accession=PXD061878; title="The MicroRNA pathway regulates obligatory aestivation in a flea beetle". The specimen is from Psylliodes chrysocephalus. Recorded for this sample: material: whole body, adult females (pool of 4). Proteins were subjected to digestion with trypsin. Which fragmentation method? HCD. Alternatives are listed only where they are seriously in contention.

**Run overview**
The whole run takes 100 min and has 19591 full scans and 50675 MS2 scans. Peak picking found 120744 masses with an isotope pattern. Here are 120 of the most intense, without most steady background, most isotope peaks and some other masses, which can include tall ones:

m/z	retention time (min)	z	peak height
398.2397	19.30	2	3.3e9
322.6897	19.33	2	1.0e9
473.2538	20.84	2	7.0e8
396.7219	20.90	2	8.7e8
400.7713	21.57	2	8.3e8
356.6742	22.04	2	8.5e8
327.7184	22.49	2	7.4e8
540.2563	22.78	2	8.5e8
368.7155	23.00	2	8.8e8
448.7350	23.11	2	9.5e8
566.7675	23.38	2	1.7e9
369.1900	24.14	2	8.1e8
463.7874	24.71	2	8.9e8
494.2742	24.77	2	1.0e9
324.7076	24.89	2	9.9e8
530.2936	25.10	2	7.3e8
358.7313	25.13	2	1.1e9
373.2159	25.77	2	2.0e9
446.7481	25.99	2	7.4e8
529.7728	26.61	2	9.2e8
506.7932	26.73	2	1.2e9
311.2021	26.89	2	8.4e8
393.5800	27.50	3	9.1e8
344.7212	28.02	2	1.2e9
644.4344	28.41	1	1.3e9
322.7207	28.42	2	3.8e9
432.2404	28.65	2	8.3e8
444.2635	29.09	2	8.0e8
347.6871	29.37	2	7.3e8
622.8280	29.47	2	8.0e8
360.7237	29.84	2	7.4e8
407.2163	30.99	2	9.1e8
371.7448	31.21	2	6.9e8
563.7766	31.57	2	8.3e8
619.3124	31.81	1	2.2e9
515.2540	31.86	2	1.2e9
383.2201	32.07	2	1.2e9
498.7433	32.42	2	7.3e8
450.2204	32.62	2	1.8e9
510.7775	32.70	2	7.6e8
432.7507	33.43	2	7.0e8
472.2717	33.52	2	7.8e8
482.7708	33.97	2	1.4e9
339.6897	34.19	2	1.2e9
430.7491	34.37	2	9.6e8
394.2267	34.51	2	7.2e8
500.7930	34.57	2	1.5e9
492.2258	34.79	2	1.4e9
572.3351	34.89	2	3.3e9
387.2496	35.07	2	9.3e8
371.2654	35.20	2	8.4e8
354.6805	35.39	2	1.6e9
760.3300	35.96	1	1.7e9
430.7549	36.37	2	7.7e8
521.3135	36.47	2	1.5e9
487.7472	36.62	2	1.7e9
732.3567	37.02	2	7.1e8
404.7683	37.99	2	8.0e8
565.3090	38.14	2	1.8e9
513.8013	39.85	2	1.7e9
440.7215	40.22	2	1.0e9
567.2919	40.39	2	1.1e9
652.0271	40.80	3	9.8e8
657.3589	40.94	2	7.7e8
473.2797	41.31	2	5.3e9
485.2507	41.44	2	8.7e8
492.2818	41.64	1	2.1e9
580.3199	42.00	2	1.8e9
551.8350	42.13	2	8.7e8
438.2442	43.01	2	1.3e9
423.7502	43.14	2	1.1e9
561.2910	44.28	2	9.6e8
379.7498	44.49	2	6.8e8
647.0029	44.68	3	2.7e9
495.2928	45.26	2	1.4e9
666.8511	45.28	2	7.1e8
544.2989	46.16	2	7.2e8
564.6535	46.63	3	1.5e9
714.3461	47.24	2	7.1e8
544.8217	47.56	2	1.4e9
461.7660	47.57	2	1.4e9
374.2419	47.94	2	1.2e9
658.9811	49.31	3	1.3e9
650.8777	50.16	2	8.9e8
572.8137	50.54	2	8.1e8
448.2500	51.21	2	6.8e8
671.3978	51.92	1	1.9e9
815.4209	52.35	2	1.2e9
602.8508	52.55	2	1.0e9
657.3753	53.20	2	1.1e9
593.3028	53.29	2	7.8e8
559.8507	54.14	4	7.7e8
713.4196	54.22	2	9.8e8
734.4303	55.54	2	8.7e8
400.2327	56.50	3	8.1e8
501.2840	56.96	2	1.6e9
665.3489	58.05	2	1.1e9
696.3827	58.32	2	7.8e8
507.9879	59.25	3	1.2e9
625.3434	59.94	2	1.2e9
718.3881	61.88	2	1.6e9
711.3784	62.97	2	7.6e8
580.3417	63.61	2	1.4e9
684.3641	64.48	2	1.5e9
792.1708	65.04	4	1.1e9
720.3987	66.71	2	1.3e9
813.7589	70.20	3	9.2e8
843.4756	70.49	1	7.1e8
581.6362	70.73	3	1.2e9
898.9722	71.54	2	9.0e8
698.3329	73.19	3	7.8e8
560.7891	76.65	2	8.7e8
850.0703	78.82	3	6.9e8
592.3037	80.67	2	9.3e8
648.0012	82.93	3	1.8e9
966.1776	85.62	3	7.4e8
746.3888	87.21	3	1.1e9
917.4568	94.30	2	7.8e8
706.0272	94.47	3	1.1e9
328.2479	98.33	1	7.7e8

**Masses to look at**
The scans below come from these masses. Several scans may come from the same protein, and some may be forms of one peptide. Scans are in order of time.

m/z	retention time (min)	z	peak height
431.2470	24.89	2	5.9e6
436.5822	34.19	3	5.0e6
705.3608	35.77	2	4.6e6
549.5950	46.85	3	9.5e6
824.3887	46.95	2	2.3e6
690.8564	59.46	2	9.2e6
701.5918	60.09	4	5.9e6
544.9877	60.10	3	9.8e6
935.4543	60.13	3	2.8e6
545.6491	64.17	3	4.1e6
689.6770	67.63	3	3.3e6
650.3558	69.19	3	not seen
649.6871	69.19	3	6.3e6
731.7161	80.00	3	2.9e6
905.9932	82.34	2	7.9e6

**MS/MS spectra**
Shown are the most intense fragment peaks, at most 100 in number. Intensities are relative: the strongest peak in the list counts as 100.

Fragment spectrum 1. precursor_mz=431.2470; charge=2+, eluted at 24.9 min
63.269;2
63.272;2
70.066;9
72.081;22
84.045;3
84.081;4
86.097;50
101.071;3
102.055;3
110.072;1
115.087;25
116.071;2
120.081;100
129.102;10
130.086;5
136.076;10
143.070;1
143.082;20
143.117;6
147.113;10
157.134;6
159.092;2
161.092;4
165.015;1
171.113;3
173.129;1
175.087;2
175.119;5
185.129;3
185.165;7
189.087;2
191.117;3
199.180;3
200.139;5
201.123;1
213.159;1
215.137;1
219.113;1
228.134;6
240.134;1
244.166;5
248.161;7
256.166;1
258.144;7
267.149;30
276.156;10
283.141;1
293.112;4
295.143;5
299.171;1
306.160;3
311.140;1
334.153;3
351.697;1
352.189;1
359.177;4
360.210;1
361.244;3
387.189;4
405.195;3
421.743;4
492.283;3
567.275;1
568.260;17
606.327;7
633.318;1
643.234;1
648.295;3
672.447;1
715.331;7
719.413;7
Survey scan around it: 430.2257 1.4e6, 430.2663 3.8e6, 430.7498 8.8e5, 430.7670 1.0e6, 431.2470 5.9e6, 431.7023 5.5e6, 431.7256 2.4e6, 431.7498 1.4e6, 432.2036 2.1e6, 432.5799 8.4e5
Top hit: AALNMITK (99%)
Source protein: C-factor (PSYICH_LOCUS8435, A0A9P0CYM2)
What each peak is: immonium K-NH3 = 84.081, immonium L/I = 86.097, a2 = 115.087, y1-H2O = 129.102, y1-NH3 = 130.086, b2 = 143.082, y1 = 147.113, y2 = 248.161, b3 = 256.166, int ALN = 299.171, y6-NH3++ = 351.697, int LNM = 359.177, y6++ = 360.210, y3 = 361.244, y4 = 492.283, y5 = 606.327, y6 = 719.413

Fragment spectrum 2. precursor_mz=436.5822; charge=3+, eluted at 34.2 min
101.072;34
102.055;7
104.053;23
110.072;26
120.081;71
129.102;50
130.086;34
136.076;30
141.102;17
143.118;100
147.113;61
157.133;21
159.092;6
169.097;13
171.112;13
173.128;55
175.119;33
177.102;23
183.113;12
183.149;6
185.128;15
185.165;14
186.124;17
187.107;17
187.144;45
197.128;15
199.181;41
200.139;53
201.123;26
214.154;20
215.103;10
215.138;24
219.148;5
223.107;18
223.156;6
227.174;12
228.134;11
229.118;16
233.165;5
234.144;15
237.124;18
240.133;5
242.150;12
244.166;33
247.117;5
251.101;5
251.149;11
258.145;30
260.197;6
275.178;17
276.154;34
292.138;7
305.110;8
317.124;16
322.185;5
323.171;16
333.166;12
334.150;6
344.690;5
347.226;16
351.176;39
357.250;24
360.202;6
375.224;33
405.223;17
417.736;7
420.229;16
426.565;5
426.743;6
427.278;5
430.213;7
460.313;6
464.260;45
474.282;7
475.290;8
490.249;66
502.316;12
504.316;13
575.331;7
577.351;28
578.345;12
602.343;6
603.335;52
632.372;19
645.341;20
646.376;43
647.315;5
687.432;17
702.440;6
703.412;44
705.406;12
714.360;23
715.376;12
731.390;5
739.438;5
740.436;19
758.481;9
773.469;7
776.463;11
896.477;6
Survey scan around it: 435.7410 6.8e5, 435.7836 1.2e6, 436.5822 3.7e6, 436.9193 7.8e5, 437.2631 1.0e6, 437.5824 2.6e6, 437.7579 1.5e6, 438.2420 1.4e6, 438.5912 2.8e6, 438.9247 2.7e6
Top hit: NVHILQLDVEK (99%)
Source protein: C-factor (PSYICH_LOCUS8435, A0A9P0CYM2)
What each peak is: immonium Q = 101.072, immonium E = 102.055, immonium H = 110.072, y1-H2O = 129.102, y1-NH3 = 130.086, y1 = 147.113, a2 = 186.124, y2-H2O = 258.145, y2 = 276.154, b3-H2O = 333.166, b3-NH3 = 334.150, b6-NH3++ = 344.690, b3 = 351.176, y3 = 375.224, b4 = 464.260, y4 = 490.249, b5 = 577.351, y5 = 603.335, b6 = 705.406, y6-NH3 = 714.360, y6 = 731.390

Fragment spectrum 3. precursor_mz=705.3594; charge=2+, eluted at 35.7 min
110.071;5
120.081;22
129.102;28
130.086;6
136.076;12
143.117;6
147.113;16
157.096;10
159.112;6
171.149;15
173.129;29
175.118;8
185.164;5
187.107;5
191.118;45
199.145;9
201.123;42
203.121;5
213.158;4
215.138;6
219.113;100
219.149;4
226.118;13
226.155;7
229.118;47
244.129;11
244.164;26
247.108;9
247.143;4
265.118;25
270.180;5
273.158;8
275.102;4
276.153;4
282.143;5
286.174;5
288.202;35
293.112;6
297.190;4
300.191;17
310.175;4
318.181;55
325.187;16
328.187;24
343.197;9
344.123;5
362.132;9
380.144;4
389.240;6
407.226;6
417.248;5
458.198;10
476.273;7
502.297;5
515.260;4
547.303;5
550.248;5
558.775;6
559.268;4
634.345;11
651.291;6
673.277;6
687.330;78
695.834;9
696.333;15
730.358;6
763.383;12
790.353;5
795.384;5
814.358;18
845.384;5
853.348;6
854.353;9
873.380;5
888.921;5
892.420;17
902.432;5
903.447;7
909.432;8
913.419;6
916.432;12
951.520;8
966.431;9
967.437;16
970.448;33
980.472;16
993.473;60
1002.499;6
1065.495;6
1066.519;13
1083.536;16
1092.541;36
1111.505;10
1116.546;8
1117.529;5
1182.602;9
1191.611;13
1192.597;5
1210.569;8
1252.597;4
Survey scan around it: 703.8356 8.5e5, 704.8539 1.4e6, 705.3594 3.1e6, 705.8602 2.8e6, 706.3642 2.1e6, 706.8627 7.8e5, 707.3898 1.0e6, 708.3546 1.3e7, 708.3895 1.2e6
Top hit: AFVVTEESASLEK (99%)
Source protein: superoxide dismutase (PSYICH_LOCUS14458, A0A9P0GI50)
What each peak is: immonium F = 120.081, y1-H2O = 129.102, y1-NH3 = 130.086, y1 = 147.113, a2 = 191.118, b2 = 219.113, y2 = 276.153, int VVT = 300.191, b3 = 318.181, y3 = 389.240, b4 = 417.248, y4 = 476.273, y5 = 547.303, y6 = 634.345, y7 = 763.383, y8 = 892.420, b9-H2O = 916.432, y9 = 993.473, y10 = 1092.541, y11 = 1191.611

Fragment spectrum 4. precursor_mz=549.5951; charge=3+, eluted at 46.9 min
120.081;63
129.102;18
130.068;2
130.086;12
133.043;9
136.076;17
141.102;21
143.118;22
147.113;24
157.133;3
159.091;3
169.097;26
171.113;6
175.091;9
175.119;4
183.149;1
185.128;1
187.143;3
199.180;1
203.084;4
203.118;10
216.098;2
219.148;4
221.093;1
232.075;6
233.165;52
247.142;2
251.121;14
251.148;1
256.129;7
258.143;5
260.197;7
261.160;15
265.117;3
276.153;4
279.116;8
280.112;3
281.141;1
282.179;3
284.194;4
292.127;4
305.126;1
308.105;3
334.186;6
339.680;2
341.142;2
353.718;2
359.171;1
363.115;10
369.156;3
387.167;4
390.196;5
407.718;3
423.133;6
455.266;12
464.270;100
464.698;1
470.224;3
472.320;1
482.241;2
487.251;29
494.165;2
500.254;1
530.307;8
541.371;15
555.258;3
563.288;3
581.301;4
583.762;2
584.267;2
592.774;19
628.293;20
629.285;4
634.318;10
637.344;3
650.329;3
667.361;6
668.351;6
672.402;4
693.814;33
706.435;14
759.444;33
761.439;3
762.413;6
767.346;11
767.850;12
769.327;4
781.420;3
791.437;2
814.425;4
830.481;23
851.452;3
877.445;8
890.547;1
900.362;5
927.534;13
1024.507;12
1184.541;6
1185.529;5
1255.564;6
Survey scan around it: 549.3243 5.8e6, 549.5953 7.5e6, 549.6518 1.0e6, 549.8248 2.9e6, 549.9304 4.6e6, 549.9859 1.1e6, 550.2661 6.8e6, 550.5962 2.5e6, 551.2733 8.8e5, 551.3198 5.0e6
Top hit: LFMAC[Carbamidomethyl]FDKFPNEK (99%)
Source protein: Uncharacterized protein (PSYICH_LOCUS11028, A0A9P0CZS1)
What each peak is: immonium F = 120.081, y1-H2O = 129.102, y2-NH3++ = 130.068, y1-NH3 = 130.086, immonium C(cam) = 133.043, y1 = 147.113, a2 = 233.165, y2-H2O = 258.143, b2 = 261.160, y2 = 276.153, int FPN = 359.171, int MAC[Carbamidomethyl] = 363.115, y3 = 390.196, int C[Carbamidomethyl]FD = 423.133, y4-NH3 = 470.224, y4 = 487.251, y9-H2O++ = 583.762, y9++ = 592.774, y10++ = 628.293, y5 = 634.318, y11++ = 693.814, y6 = 762.413, y12++ = 767.346, y12++ iso1 = 767.850, y7 = 877.445, y8 = 1024.507, y9 = 1184.541

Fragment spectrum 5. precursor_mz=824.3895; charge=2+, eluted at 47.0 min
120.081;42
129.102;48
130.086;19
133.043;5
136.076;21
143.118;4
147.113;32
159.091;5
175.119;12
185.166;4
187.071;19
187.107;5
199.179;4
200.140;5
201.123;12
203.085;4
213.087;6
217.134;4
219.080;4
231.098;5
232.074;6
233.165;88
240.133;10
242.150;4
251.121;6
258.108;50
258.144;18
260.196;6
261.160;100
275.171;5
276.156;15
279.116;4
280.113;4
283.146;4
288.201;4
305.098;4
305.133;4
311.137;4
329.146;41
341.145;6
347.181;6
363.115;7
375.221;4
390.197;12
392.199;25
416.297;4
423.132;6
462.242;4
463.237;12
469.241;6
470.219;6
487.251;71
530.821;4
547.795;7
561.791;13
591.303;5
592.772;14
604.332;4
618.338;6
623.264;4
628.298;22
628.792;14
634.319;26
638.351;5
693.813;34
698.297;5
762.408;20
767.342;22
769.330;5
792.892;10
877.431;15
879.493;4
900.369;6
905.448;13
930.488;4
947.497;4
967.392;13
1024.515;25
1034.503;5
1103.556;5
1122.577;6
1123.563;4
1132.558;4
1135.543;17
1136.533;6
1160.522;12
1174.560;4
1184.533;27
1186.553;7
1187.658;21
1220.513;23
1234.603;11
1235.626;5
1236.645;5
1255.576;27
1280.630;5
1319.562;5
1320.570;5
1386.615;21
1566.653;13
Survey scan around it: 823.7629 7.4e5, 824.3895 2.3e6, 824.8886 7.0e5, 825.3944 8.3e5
Top hit: LFMAC[Carbamidomethyl]FDKFPNEK selected as M+1 (99%)
Source protein: Uncharacterized protein (PSYICH_LOCUS11028, A0A9P0CZS1)
What each peak is: immonium F = 120.081, y1-H2O = 129.102, y1-NH3 = 130.086, immonium C(cam) = 133.043, y1 = 147.113, int MA = 203.085, int AC[Carbamidomethyl] = 232.074, a2 = 233.165, int FM-CO = 251.121, y2-H2O = 258.144, b2 = 261.160, y2 = 276.156, int FM = 279.116, int PNE = 341.145, int MAC[Carbamidomethyl] = 363.115, y3 = 390.197, b3 = 392.199, int C[Carbamidomethyl]FD = 423.132, b4 = 463.237, y4-H2O = 469.241, y4-NH3 = 470.219, y4 = 487.251, y9++ = 592.772, b5 = 623.264, y10++ = 628.298, y5 = 634.319, y11++ = 693.813, y6 = 762.408, y12++ = 767.342, y7 = 877.431, y8 = 1024.515, b9 = 1160.522, y9 = 1184.533, y10 = 1255.576, y11 = 1386.615

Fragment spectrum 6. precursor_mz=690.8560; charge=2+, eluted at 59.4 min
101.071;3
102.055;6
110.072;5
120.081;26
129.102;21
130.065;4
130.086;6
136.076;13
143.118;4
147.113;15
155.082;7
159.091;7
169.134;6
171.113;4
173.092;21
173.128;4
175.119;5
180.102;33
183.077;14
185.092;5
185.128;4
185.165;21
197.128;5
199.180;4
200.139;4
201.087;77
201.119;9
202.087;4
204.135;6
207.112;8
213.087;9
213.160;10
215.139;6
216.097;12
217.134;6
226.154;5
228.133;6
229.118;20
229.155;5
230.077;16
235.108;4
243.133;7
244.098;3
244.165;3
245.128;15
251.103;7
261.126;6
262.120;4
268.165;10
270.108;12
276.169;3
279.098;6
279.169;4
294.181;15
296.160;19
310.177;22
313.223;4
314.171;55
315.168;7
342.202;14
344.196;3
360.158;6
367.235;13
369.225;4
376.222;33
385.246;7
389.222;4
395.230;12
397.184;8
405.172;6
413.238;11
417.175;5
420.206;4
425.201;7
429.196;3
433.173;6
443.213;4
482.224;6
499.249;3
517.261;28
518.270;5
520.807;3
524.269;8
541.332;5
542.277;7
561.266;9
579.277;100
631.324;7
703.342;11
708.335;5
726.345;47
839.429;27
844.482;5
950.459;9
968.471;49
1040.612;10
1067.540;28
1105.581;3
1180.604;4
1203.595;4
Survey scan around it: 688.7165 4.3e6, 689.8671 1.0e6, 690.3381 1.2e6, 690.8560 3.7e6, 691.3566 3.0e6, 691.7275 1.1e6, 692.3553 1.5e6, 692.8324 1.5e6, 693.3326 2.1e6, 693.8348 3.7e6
Top hit: EALVEIFPGDYK (99%)
Source protein: Uncharacterized protein (PSYICH_LOCUS11028, A0A9P0CZS1)
What each peak is: a1 = 102.055, immonium F = 120.081, y1-H2O = 129.102, y1-NH3 = 130.086, immonium Y = 136.076, y1 = 147.113, int PG = 155.082, a2 = 173.092, b2-H2O = 183.077, int AL = 185.128, int LV-CO = 185.165, b2 = 201.087, int LV = 213.160, int EI-CO = 215.139, int FP-CO = 217.134, int VE = 229.118, int EI = 243.133, int FP = 245.128, int DY-CO = 251.103, int PGD = 270.108, int DY = 279.098, b3-H2O = 296.160, y2 = 310.177, b3 = 314.171, int LVE = 342.202, a4 = 385.246, b4-H2O = 395.230, b4 = 413.238, int FPGD = 417.175, y3 = 425.201, int PGDY = 433.173, y4 = 482.224, b5-H2O = 524.269, b5 = 542.277, y5-H2O = 561.266, y5 = 579.277, y6-H2O = 708.335, y6 = 726.345, y7 = 839.429, y8-H2O = 950.459, y8 = 968.471, y9 = 1067.540

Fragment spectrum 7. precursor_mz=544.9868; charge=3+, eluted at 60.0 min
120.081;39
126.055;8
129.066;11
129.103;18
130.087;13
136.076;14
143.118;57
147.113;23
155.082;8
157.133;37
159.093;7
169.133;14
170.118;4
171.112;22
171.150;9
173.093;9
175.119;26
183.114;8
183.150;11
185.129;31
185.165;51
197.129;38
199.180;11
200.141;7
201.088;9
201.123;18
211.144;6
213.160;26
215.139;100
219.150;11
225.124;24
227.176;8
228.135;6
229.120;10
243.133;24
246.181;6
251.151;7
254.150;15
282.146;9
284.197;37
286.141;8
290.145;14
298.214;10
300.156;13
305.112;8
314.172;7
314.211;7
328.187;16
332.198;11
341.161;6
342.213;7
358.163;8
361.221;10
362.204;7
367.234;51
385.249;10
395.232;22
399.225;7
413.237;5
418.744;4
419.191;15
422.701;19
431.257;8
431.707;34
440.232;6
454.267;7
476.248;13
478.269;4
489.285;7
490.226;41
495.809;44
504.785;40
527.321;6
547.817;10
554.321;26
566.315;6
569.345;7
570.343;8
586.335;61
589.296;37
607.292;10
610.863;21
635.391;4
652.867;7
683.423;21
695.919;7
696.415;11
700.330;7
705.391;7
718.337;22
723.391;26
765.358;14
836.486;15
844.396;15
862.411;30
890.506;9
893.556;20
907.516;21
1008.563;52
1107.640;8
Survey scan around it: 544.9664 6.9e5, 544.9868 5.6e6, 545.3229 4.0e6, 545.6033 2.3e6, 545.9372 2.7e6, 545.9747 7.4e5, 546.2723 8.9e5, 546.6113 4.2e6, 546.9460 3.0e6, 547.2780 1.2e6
Top hit: EIGILVTAIHPGWVK (99%)
Source protein: C-factor (PSYICH_LOCUS8435, A0A9P0CYM2)
What each peak is: y1-H2O = 129.103, y1-NH3 = 130.087, y1 = 147.113, immonium W = 159.093, a2 = 215.139, b2-H2O = 225.124, b2 = 243.133, y2 = 246.181, b3-H2O = 282.146, int IGI = 284.197, b3 = 300.156, int LVT = 314.211, int PGW = 341.161, y6++ = 362.204, b4-H2O = 395.232, b4 = 413.237, y7++ = 418.744, int PGWV = 440.232, y8++ = 454.267, y4 = 489.285, y9++ = 504.785, y10++ = 554.321, y5 = 586.335, y11++ = 610.863, y13++ = 695.919, y13++ iso1 = 696.415, y6 = 723.391, y7 = 836.486, y8 = 907.516, y9 = 1008.563, y10 = 1107.640
Probable second peptide in the scan: LAFVEDELEVAEDR, 3+, precursor 545.60. Ions: y1 = 175.119, b2 = 185.129, y2 = 290.145, b3 = 332.198, y3 = 419.191, y4 = 490.226, y5 = 589.296, y6 = 718.337

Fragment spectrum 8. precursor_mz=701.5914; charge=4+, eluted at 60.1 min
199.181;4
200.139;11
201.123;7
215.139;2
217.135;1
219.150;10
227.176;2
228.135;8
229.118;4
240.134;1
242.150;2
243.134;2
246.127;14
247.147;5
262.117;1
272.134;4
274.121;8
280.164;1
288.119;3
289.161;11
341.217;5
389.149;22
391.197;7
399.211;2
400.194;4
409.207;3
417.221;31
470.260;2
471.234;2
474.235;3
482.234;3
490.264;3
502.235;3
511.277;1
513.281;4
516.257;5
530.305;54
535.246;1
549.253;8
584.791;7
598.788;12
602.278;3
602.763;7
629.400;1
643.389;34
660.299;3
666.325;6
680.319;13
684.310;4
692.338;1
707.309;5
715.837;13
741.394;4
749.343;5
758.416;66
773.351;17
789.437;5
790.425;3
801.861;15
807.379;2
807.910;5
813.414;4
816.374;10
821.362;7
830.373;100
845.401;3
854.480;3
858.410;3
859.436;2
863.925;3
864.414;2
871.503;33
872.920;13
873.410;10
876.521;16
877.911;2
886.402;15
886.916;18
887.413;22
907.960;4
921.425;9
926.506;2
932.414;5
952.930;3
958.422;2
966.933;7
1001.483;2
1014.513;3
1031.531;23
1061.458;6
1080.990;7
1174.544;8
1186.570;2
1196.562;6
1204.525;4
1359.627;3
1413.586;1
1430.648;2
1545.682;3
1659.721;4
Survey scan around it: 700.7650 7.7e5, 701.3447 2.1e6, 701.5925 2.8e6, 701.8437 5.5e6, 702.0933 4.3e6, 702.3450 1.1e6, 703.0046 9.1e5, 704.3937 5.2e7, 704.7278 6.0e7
Top hit: FVSHMFHPNVYADGGIC[Carbamidomethyl]LDILQNR (99%)
Source protein: E2 ubiquitin-conjugating enzyme (PSYICH_LOCUS2293, A0A9P0G622)
What each peak is: int IL-CO = 199.181, int LD-CO = 201.123, a2 = 219.150, int IL = 227.176, int GGI = 228.135, int LD = 229.118, int LQ = 242.150, int IC[Carbamidomethyl]-CO = 246.127, b2 = 247.147, y2-NH3 = 272.134, int IC[Carbamidomethyl] = 274.121, y2 = 289.161, int C[Carbamidomethyl]LD = 389.149, y3-H2O = 399.211, y3-NH3 = 400.194, y3 = 417.221, int DILQ = 470.260, b4 = 471.234, int PNVY = 474.235, int IC[Carbamidomethyl]LD = 502.235, y4-NH3 = 513.281, y4 = 530.305, b9++ = 549.253, b10++ = 598.788, b5 = 602.278, y5 = 643.389, int PNVYAD = 660.299, b11++ = 680.319, b12++ = 715.837, y6-NH3 = 741.394, b6 = 749.343, y6 = 758.416, b13++ = 773.351, b14++ = 801.861, b15-H2O++ = 821.362, b15++ = 830.373, y7-NH3 = 854.480, a7 = 858.410, y7 = 871.503, b16-H2O++ = 877.911, b7 = 886.402, b16++ = 886.916, b16++ iso1 = 887.413, b17-NH3++ = 958.422, b17++ = 966.933, y8-NH3 = 1014.513, y8 = 1031.531, b19++ = 1080.990, b10 = 1196.562, b11 = 1359.627, b13 = 1545.682, b15 = 1659.721

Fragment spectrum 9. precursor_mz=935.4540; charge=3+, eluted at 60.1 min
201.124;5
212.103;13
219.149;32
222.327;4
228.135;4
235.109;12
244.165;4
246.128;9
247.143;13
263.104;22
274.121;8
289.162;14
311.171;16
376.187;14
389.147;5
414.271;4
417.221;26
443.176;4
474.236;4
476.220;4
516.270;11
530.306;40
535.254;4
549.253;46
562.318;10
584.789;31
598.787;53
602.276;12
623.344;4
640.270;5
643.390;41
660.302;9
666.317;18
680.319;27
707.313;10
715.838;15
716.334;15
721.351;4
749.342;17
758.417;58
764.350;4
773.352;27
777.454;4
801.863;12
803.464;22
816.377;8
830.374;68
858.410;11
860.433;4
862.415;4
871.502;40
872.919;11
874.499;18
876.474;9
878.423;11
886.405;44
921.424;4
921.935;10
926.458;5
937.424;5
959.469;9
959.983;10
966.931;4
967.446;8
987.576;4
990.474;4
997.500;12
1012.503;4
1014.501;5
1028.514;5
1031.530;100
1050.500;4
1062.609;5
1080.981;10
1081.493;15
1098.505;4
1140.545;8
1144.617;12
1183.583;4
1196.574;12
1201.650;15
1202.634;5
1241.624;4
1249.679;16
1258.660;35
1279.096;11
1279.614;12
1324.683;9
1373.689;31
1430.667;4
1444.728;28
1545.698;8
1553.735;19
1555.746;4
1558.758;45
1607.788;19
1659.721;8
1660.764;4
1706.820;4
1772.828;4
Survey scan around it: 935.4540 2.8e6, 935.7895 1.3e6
Top hit: FVSHMFHPNVYADGGIC[Carbamidomethyl]LDILQNR selected as M+1 (99%)
Source protein: E2 ubiquitin-conjugating enzyme (PSYICH_LOCUS2293, A0A9P0G622)
What each peak is: int PN = 212.103, a2 = 219.149, int GGI = 228.135, int YA = 235.109, int IC[Carbamidomethyl]-CO = 246.128, b2 = 247.143, int IC[Carbamidomethyl] = 274.121, y2 = 289.162, int PNV = 311.171, int C[Carbamidomethyl]LD = 389.147, y3 = 417.221, int PNVY = 474.236, y8++ = 516.270, y4 = 530.306, b9++ = 549.253, b10++ = 598.787, b5 = 602.276, y5 = 643.390, int PNVYAD = 660.302, b11++ = 680.319, b12++ = 715.838, b12++ iso1 = 716.334, a6 = 721.351, b6 = 749.342, y6 = 758.417, b13-H2O++ = 764.350, b13++ = 773.352, b14++ = 801.863, b15++ = 830.374, a7 = 858.410, y7 = 871.502, b7 = 886.405, y17++ = 959.469, b17++ = 966.931, y8-NH3 = 1014.501, y8 = 1031.530, b19++ = 1080.981, y9 = 1144.617, b10 = 1196.574, y10 = 1201.650, y11-NH3 = 1241.624, y11 = 1258.660, y22++ = 1279.096, y12 = 1373.689, b12 = 1430.667, y13 = 1444.728, b13 = 1545.698, y14 = 1607.788, b15 = 1659.721, b16 = 1772.828

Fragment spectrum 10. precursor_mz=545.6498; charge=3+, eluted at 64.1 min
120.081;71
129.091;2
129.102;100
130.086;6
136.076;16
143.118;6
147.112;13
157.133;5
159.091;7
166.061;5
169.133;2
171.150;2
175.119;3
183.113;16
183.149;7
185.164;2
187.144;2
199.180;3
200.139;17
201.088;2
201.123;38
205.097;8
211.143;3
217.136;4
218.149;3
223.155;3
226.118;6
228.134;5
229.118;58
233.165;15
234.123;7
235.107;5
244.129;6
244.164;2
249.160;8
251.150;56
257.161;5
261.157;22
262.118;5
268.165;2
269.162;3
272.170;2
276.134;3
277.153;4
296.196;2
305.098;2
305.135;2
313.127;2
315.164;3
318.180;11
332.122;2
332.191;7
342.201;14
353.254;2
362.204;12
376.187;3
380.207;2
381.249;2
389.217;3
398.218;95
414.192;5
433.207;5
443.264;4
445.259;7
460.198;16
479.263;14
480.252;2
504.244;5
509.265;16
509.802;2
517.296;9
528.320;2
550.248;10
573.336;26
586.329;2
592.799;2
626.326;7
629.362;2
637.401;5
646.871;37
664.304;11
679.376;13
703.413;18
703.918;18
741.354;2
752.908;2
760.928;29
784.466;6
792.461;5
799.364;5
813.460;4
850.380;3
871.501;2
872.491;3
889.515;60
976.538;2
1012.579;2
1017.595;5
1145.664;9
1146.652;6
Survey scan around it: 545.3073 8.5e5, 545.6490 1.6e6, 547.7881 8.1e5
Top hit: IDLFGAKPLGIFTNK selected as M+1 (99%)
Source protein: Small ribosomal subunit protein mS31 (PSYICH_LOCUS6676, A0A9P0GDX9)
What each peak is: immonium F = 120.081, y1-H2O = 129.102, y1-NH3 = 130.086, y1 = 147.112, int PL-CO = 183.149, int AK = 200.139, a2 = 201.123, int FG = 205.097, int PL = 211.143, b2 = 229.118, y2-NH3 = 244.129, int GAK = 257.161, y2 = 261.157, int PLG = 268.165, int FGA = 276.134, int LFG = 318.180, b3 = 342.201, y3 = 362.204, int DLF = 376.187, int PLGI = 381.249, int LFGA = 389.217, int DLFG = 433.207, y8++ = 445.259, y4 = 509.265, int PLGIF = 528.320, y11++ = 573.336, int PLGIFT = 629.362, y12++ = 646.871, y6 = 679.376, y13++ = 703.413, y13++ iso1 = 703.918, y14++ = 760.928, y7 = 792.461, y8-H2O = 871.501, y8-NH3 = 872.491, y8 = 889.515, b10 = 1012.579, y9 = 1017.595, y11 = 1145.664

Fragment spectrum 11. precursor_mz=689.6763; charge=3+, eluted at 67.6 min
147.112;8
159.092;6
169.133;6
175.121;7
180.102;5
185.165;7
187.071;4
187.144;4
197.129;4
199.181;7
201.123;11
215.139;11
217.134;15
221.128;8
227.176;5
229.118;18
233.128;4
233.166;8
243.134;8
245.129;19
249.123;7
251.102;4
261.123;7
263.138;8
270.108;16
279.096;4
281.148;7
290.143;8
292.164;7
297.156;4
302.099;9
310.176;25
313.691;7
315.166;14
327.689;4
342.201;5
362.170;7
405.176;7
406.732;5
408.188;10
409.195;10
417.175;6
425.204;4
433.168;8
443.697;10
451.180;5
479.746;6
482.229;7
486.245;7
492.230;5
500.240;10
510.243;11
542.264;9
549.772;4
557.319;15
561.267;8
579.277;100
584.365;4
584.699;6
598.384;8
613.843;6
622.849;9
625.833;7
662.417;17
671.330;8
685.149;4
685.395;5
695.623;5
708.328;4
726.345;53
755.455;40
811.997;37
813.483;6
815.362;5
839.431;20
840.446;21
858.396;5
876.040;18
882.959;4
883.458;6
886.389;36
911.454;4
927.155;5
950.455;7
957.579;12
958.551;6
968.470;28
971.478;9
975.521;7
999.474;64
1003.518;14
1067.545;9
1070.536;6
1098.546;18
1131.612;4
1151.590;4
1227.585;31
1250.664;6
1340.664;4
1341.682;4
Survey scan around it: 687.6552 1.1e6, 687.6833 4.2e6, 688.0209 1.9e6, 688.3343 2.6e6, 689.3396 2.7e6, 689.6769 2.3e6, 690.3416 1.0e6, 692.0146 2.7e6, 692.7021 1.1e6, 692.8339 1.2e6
Top hit: DGELDREALVEIFPGDYK selected as M+1 (99%)
Source protein: Uncharacterized protein (PSYICH_LOCUS11028, A0A9P0CZS1)
What each peak is: y1 = 147.112, int GE = 187.071, int LD-CO = 201.123, int EL-CO = 215.139, int FP-CO = 217.134, int LD = 229.118, int EL = 243.134, int FP = 245.129, int DY-CO = 251.102, int PGD = 270.108, int DY = 279.096, y5++ = 290.143, y2-H2O = 292.164, b3 = 302.099, y2 = 310.176, int LVE = 342.201, int FPGD = 417.175, y3 = 425.204, int PGDY = 433.168, b8++ = 443.697, y4 = 482.229, b9++ = 500.240, b10++ = 549.772, y5-H2O = 561.267, y5 = 579.277, y6-H2O = 708.328, y6 = 726.345, b7 = 815.362, y7 = 839.431, a8 = 858.396, y15++ = 882.959, y15++ iso1 = 883.458, b8 = 886.389, y8-H2O = 950.455, y8 = 968.470, a9 = 971.478, b9 = 999.474, y9 = 1067.545, b10 = 1098.546, b11 = 1227.585, b12 = 1340.664

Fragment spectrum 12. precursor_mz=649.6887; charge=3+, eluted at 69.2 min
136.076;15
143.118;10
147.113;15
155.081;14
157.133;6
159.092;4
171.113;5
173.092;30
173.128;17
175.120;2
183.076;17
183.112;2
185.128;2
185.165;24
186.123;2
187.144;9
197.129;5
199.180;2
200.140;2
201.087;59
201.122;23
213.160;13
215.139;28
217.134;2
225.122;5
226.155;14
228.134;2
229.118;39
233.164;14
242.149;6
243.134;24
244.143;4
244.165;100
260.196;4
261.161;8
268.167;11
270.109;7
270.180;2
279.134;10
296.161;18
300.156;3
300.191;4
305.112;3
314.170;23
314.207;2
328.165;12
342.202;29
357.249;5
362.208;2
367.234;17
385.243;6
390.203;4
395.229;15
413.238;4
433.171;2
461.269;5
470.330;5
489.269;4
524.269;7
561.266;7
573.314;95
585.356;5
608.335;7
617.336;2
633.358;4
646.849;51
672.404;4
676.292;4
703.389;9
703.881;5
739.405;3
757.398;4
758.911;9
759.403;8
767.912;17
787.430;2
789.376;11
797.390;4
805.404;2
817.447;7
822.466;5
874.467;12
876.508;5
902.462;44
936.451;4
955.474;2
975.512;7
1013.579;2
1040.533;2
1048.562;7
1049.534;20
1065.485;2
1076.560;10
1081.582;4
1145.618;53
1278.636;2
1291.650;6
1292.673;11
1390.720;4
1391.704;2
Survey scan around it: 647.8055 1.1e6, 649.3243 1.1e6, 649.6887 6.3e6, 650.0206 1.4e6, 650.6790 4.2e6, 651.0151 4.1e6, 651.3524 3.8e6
Compared with scan 6, the neutral mass is about 566.35 Da heavier. Recurring here: that scan's b2, b3, b4 and y1. Moved by the same mass: scan 6's y2 to 876.508 (y7 here), y4 to 1048.562 (y9 here), y5 to 1145.618 (y10 here), y6 to 1292.673 (y11 here).
Top hit: EALVEIFPGDYKDIIPK (99%)
Source protein: Uncharacterized protein (PSYICH_LOCUS11028, A0A9P0CZS1)
What each peak is: immonium Y = 136.076, y1 = 147.113, int PG = 155.081, int AL-CO = 157.133, a2 = 173.092, b2-H2O = 183.076, int AL = 185.128, int LV-CO = 185.165, b2 = 201.087, int VE-CO = 201.122, int LV = 213.160, int EI-CO = 215.139, int EI-H2O = 225.122, y2-H2O = 226.155, int VE = 229.118, int IF-CO = 233.164, int EI = 243.134, y2 = 244.165, int IF = 261.161, int PGD = 270.109, b3-H2O = 296.161, b3 = 314.170, int LVE = 342.202, y3 = 357.249, a4 = 385.243, int EIF = 390.203, b4-H2O = 395.229, b4 = 413.238, int PGDY = 433.171, y4 = 470.330, int VEIF = 489.269, b5-H2O = 524.269, int PGDYK = 561.266, y10++ = 573.314, y5 = 585.356, y11++ = 646.849, int PGDYKD = 676.292, y12++ = 703.389, y13-H2O++ = 758.911, y13-NH3++ = 759.403, y13++ = 767.912, y14++ = 817.447, y7 = 876.508, y9 = 1048.562, y10 = 1145.618, y11 = 1292.673

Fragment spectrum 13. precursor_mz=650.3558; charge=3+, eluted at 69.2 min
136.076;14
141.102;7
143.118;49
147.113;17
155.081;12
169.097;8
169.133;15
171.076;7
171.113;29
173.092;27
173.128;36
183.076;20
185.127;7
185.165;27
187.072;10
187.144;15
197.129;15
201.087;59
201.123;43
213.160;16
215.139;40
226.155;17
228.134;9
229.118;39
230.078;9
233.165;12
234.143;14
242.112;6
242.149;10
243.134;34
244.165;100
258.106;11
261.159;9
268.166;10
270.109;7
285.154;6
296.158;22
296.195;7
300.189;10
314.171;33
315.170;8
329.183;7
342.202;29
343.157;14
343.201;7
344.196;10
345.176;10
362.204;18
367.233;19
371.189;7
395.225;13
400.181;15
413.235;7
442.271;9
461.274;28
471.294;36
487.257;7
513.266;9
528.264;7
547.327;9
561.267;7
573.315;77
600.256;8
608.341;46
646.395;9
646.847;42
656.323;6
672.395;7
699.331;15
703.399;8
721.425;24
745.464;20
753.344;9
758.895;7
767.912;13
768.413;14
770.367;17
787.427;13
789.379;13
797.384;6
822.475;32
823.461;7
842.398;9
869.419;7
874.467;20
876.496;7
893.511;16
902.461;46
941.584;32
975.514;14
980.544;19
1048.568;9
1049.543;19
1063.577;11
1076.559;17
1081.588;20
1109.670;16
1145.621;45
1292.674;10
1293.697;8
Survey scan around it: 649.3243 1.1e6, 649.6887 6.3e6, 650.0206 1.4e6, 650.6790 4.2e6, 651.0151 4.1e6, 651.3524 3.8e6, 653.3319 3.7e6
Top hit: EALVEIFPGDYKDIIPK selected as M+2 (99%)
Source protein: Uncharacterized protein (PSYICH_LOCUS11028, A0A9P0CZS1)
What each peak is: immonium Y = 136.076, y1 = 147.113, a2 = 173.092, b2-H2O = 183.076, b2 = 201.087, y2-H2O = 226.155, y2 = 244.165, int PGD = 270.109, b3-H2O = 296.158, b3 = 314.171, int LVE = 342.202, b4-H2O = 395.225, b4 = 413.235, int EIFP = 487.257, int PGDYK = 561.267, y10++ = 573.315, y11++ = 646.847, y13++ = 767.912, y13++ iso1 = 768.413, y9 = 1048.568, y10 = 1145.621

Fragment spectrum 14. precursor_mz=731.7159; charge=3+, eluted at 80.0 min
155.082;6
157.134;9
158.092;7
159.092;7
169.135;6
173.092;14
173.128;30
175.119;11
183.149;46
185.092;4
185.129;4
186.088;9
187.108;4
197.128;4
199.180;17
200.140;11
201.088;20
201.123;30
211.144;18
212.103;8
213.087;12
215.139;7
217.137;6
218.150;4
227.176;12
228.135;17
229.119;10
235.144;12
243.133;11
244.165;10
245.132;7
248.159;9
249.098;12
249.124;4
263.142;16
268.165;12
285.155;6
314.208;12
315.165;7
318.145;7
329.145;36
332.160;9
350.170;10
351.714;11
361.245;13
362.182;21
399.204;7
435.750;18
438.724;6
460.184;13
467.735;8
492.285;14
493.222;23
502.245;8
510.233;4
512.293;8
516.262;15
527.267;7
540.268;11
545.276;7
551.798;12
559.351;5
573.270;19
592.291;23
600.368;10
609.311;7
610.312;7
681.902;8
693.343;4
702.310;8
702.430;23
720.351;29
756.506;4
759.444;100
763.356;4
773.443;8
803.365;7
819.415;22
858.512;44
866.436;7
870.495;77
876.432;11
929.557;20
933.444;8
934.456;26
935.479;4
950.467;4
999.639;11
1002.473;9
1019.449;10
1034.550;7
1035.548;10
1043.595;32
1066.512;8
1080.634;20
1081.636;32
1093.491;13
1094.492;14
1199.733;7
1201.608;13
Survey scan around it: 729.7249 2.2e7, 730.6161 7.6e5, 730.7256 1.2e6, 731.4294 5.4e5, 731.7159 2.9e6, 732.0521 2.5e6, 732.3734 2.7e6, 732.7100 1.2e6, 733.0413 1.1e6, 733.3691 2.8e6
Top hit: AEQMLETFSINAVGPLMLTK (99%)
Source protein: C-factor (PSYICH_LOCUS8435, A0A9P0CYM2)
What each peak is: a2 = 173.092, b2 = 201.088, int AVG = 228.135, y2 = 248.159, int GPL = 268.165, int NAV = 285.155, int SIN = 315.165, b3 = 329.145, y6++ = 351.714, y3 = 361.245, int GPLM = 399.204, b4 = 460.184, y4 = 492.285, a5 = 545.276, b5 = 573.270, b6 = 702.310, y6 = 702.430, y7 = 759.444, b7 = 803.365, y8 = 858.512, y9 = 929.557, b9-H2O = 1019.449, y10 = 1043.595

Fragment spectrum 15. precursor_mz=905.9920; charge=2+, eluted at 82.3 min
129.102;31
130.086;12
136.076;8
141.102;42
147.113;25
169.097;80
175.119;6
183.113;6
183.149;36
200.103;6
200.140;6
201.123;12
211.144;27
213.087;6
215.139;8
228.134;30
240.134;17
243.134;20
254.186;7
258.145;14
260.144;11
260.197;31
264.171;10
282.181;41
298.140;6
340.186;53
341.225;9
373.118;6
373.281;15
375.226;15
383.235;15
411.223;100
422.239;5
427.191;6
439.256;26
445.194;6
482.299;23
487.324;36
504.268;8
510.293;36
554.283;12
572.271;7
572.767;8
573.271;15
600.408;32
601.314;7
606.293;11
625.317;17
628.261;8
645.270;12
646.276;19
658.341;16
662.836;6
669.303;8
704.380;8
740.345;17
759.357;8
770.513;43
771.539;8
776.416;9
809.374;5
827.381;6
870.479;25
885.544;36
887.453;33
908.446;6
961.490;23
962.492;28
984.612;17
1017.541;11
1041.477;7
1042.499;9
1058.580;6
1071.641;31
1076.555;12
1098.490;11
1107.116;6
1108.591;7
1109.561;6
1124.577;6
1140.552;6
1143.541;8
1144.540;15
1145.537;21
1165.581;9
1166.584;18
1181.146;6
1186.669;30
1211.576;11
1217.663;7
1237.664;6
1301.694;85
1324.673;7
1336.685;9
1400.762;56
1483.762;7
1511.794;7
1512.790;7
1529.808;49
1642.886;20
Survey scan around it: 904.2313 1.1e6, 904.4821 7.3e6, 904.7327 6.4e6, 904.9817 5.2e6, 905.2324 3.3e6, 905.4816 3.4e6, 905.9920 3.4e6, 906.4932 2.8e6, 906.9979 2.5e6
Top hit: APIEVDDSVDGIINLLK (99%)
Source protein: C-factor (PSYICH_LOCUS8435, A0A9P0CYM2)
What each peak is: y1-H2O = 129.102, y1-NH3 = 130.086, a2 = 141.102, y1 = 147.113, b2 = 169.097, int PI-CO = 183.149, int IN-CO = 200.140, int PI = 211.144, int IE-CO = 215.139, int IN = 228.134, int IE = 243.134, a3 = 254.186, y2 = 260.197, b3-H2O = 264.171, b3 = 282.181, int PIE = 340.186, y3 = 373.281, b4 = 411.223, int PIEV = 439.256, a5 = 482.299, y4 = 487.324, b5 = 510.293, int PIEVD = 554.283, y5 = 600.408, b6 = 625.317, b7 = 740.345, y7 = 770.513, b8-H2O = 809.374, b8 = 827.381, y16++ = 870.479, y8 = 885.544, y9 = 984.612, b10 = 1041.477, y10 = 1071.641, b11 = 1098.490, y11 = 1186.669, b12 = 1211.576, y12 = 1301.694, b13 = 1324.673, y13 = 1400.762, y14-H2O = 1511.794, y14-NH3 = 1512.790, y14 = 1529.808, y15 = 1642.886

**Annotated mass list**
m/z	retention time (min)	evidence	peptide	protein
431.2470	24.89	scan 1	AALNMITK	C-factor (A0A9P0CYM2)
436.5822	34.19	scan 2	NVHILQLDVEK	C-factor (A0A9P0CYM2)
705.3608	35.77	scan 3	AFVVTEESASLEK	superoxide dismutase (A0A9P0GI50)
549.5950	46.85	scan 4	LFMAC[Carbamidomethyl]FDKFPNEK	Uncharacterized protein (A0A9P0CZS1)
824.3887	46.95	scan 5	LFMAC[Carbamidomethyl]FDKFPNEK selected as M+1	Uncharacterized protein (A0A9P0CZS1)
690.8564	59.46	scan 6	EALVEIFPGDYK	Uncharacterized protein (A0A9P0CZS1)
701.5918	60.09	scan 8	FVSHMFHPNVYADGGIC[Carbamidomethyl]LDILQNR	E2 ubiquitin-conjugating enzyme (A0A9P0G622)
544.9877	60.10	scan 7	EIGILVTAIHPGWVK	C-factor (A0A9P0CYM2)
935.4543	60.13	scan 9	FVSHMFHPNVYADGGIC[Carbamidomethyl]LDILQNR selected as M+1	E2 ubiquitin-conjugating enzyme (A0A9P0G622)
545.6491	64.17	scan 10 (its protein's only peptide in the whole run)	IDLFGAKPLGIFTNK selected as M+1	Small ribosomal subunit protein mS31 (A0A9P0GDX9) (rests on one peptide)
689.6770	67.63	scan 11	DGELDREALVEIFPGDYK selected as M+1	Uncharacterized protein (A0A9P0CZS1)
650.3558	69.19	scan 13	EALVEIFPGDYKDIIPK selected as M+2	Uncharacterized protein (A0A9P0CZS1)
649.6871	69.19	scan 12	EALVEIFPGDYKDIIPK	Uncharacterized protein (A0A9P0CZS1)
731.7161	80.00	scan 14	AEQMLETFSINAVGPLMLTK	C-factor (A0A9P0CYM2)
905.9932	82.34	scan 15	APIEVDDSVDGIINLLK	C-factor (A0A9P0CYM2)

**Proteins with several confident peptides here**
- Scans 1, 2, 7, 14 and 15: 5 peptides of C-factor (PSYICH_LOCUS8435, A0A9P0CYM2). These scans cover residues 53-63, 104-123, 174-181, 189-203 and 211-227 of its 247 residues.
- Scans 4, 5, 6, 11, 12 and 13: 4 peptides of Uncharacterized protein (PSYICH_LOCUS11028, A0A9P0CZS1). These scans cover residues 84-119 of its 143 residues.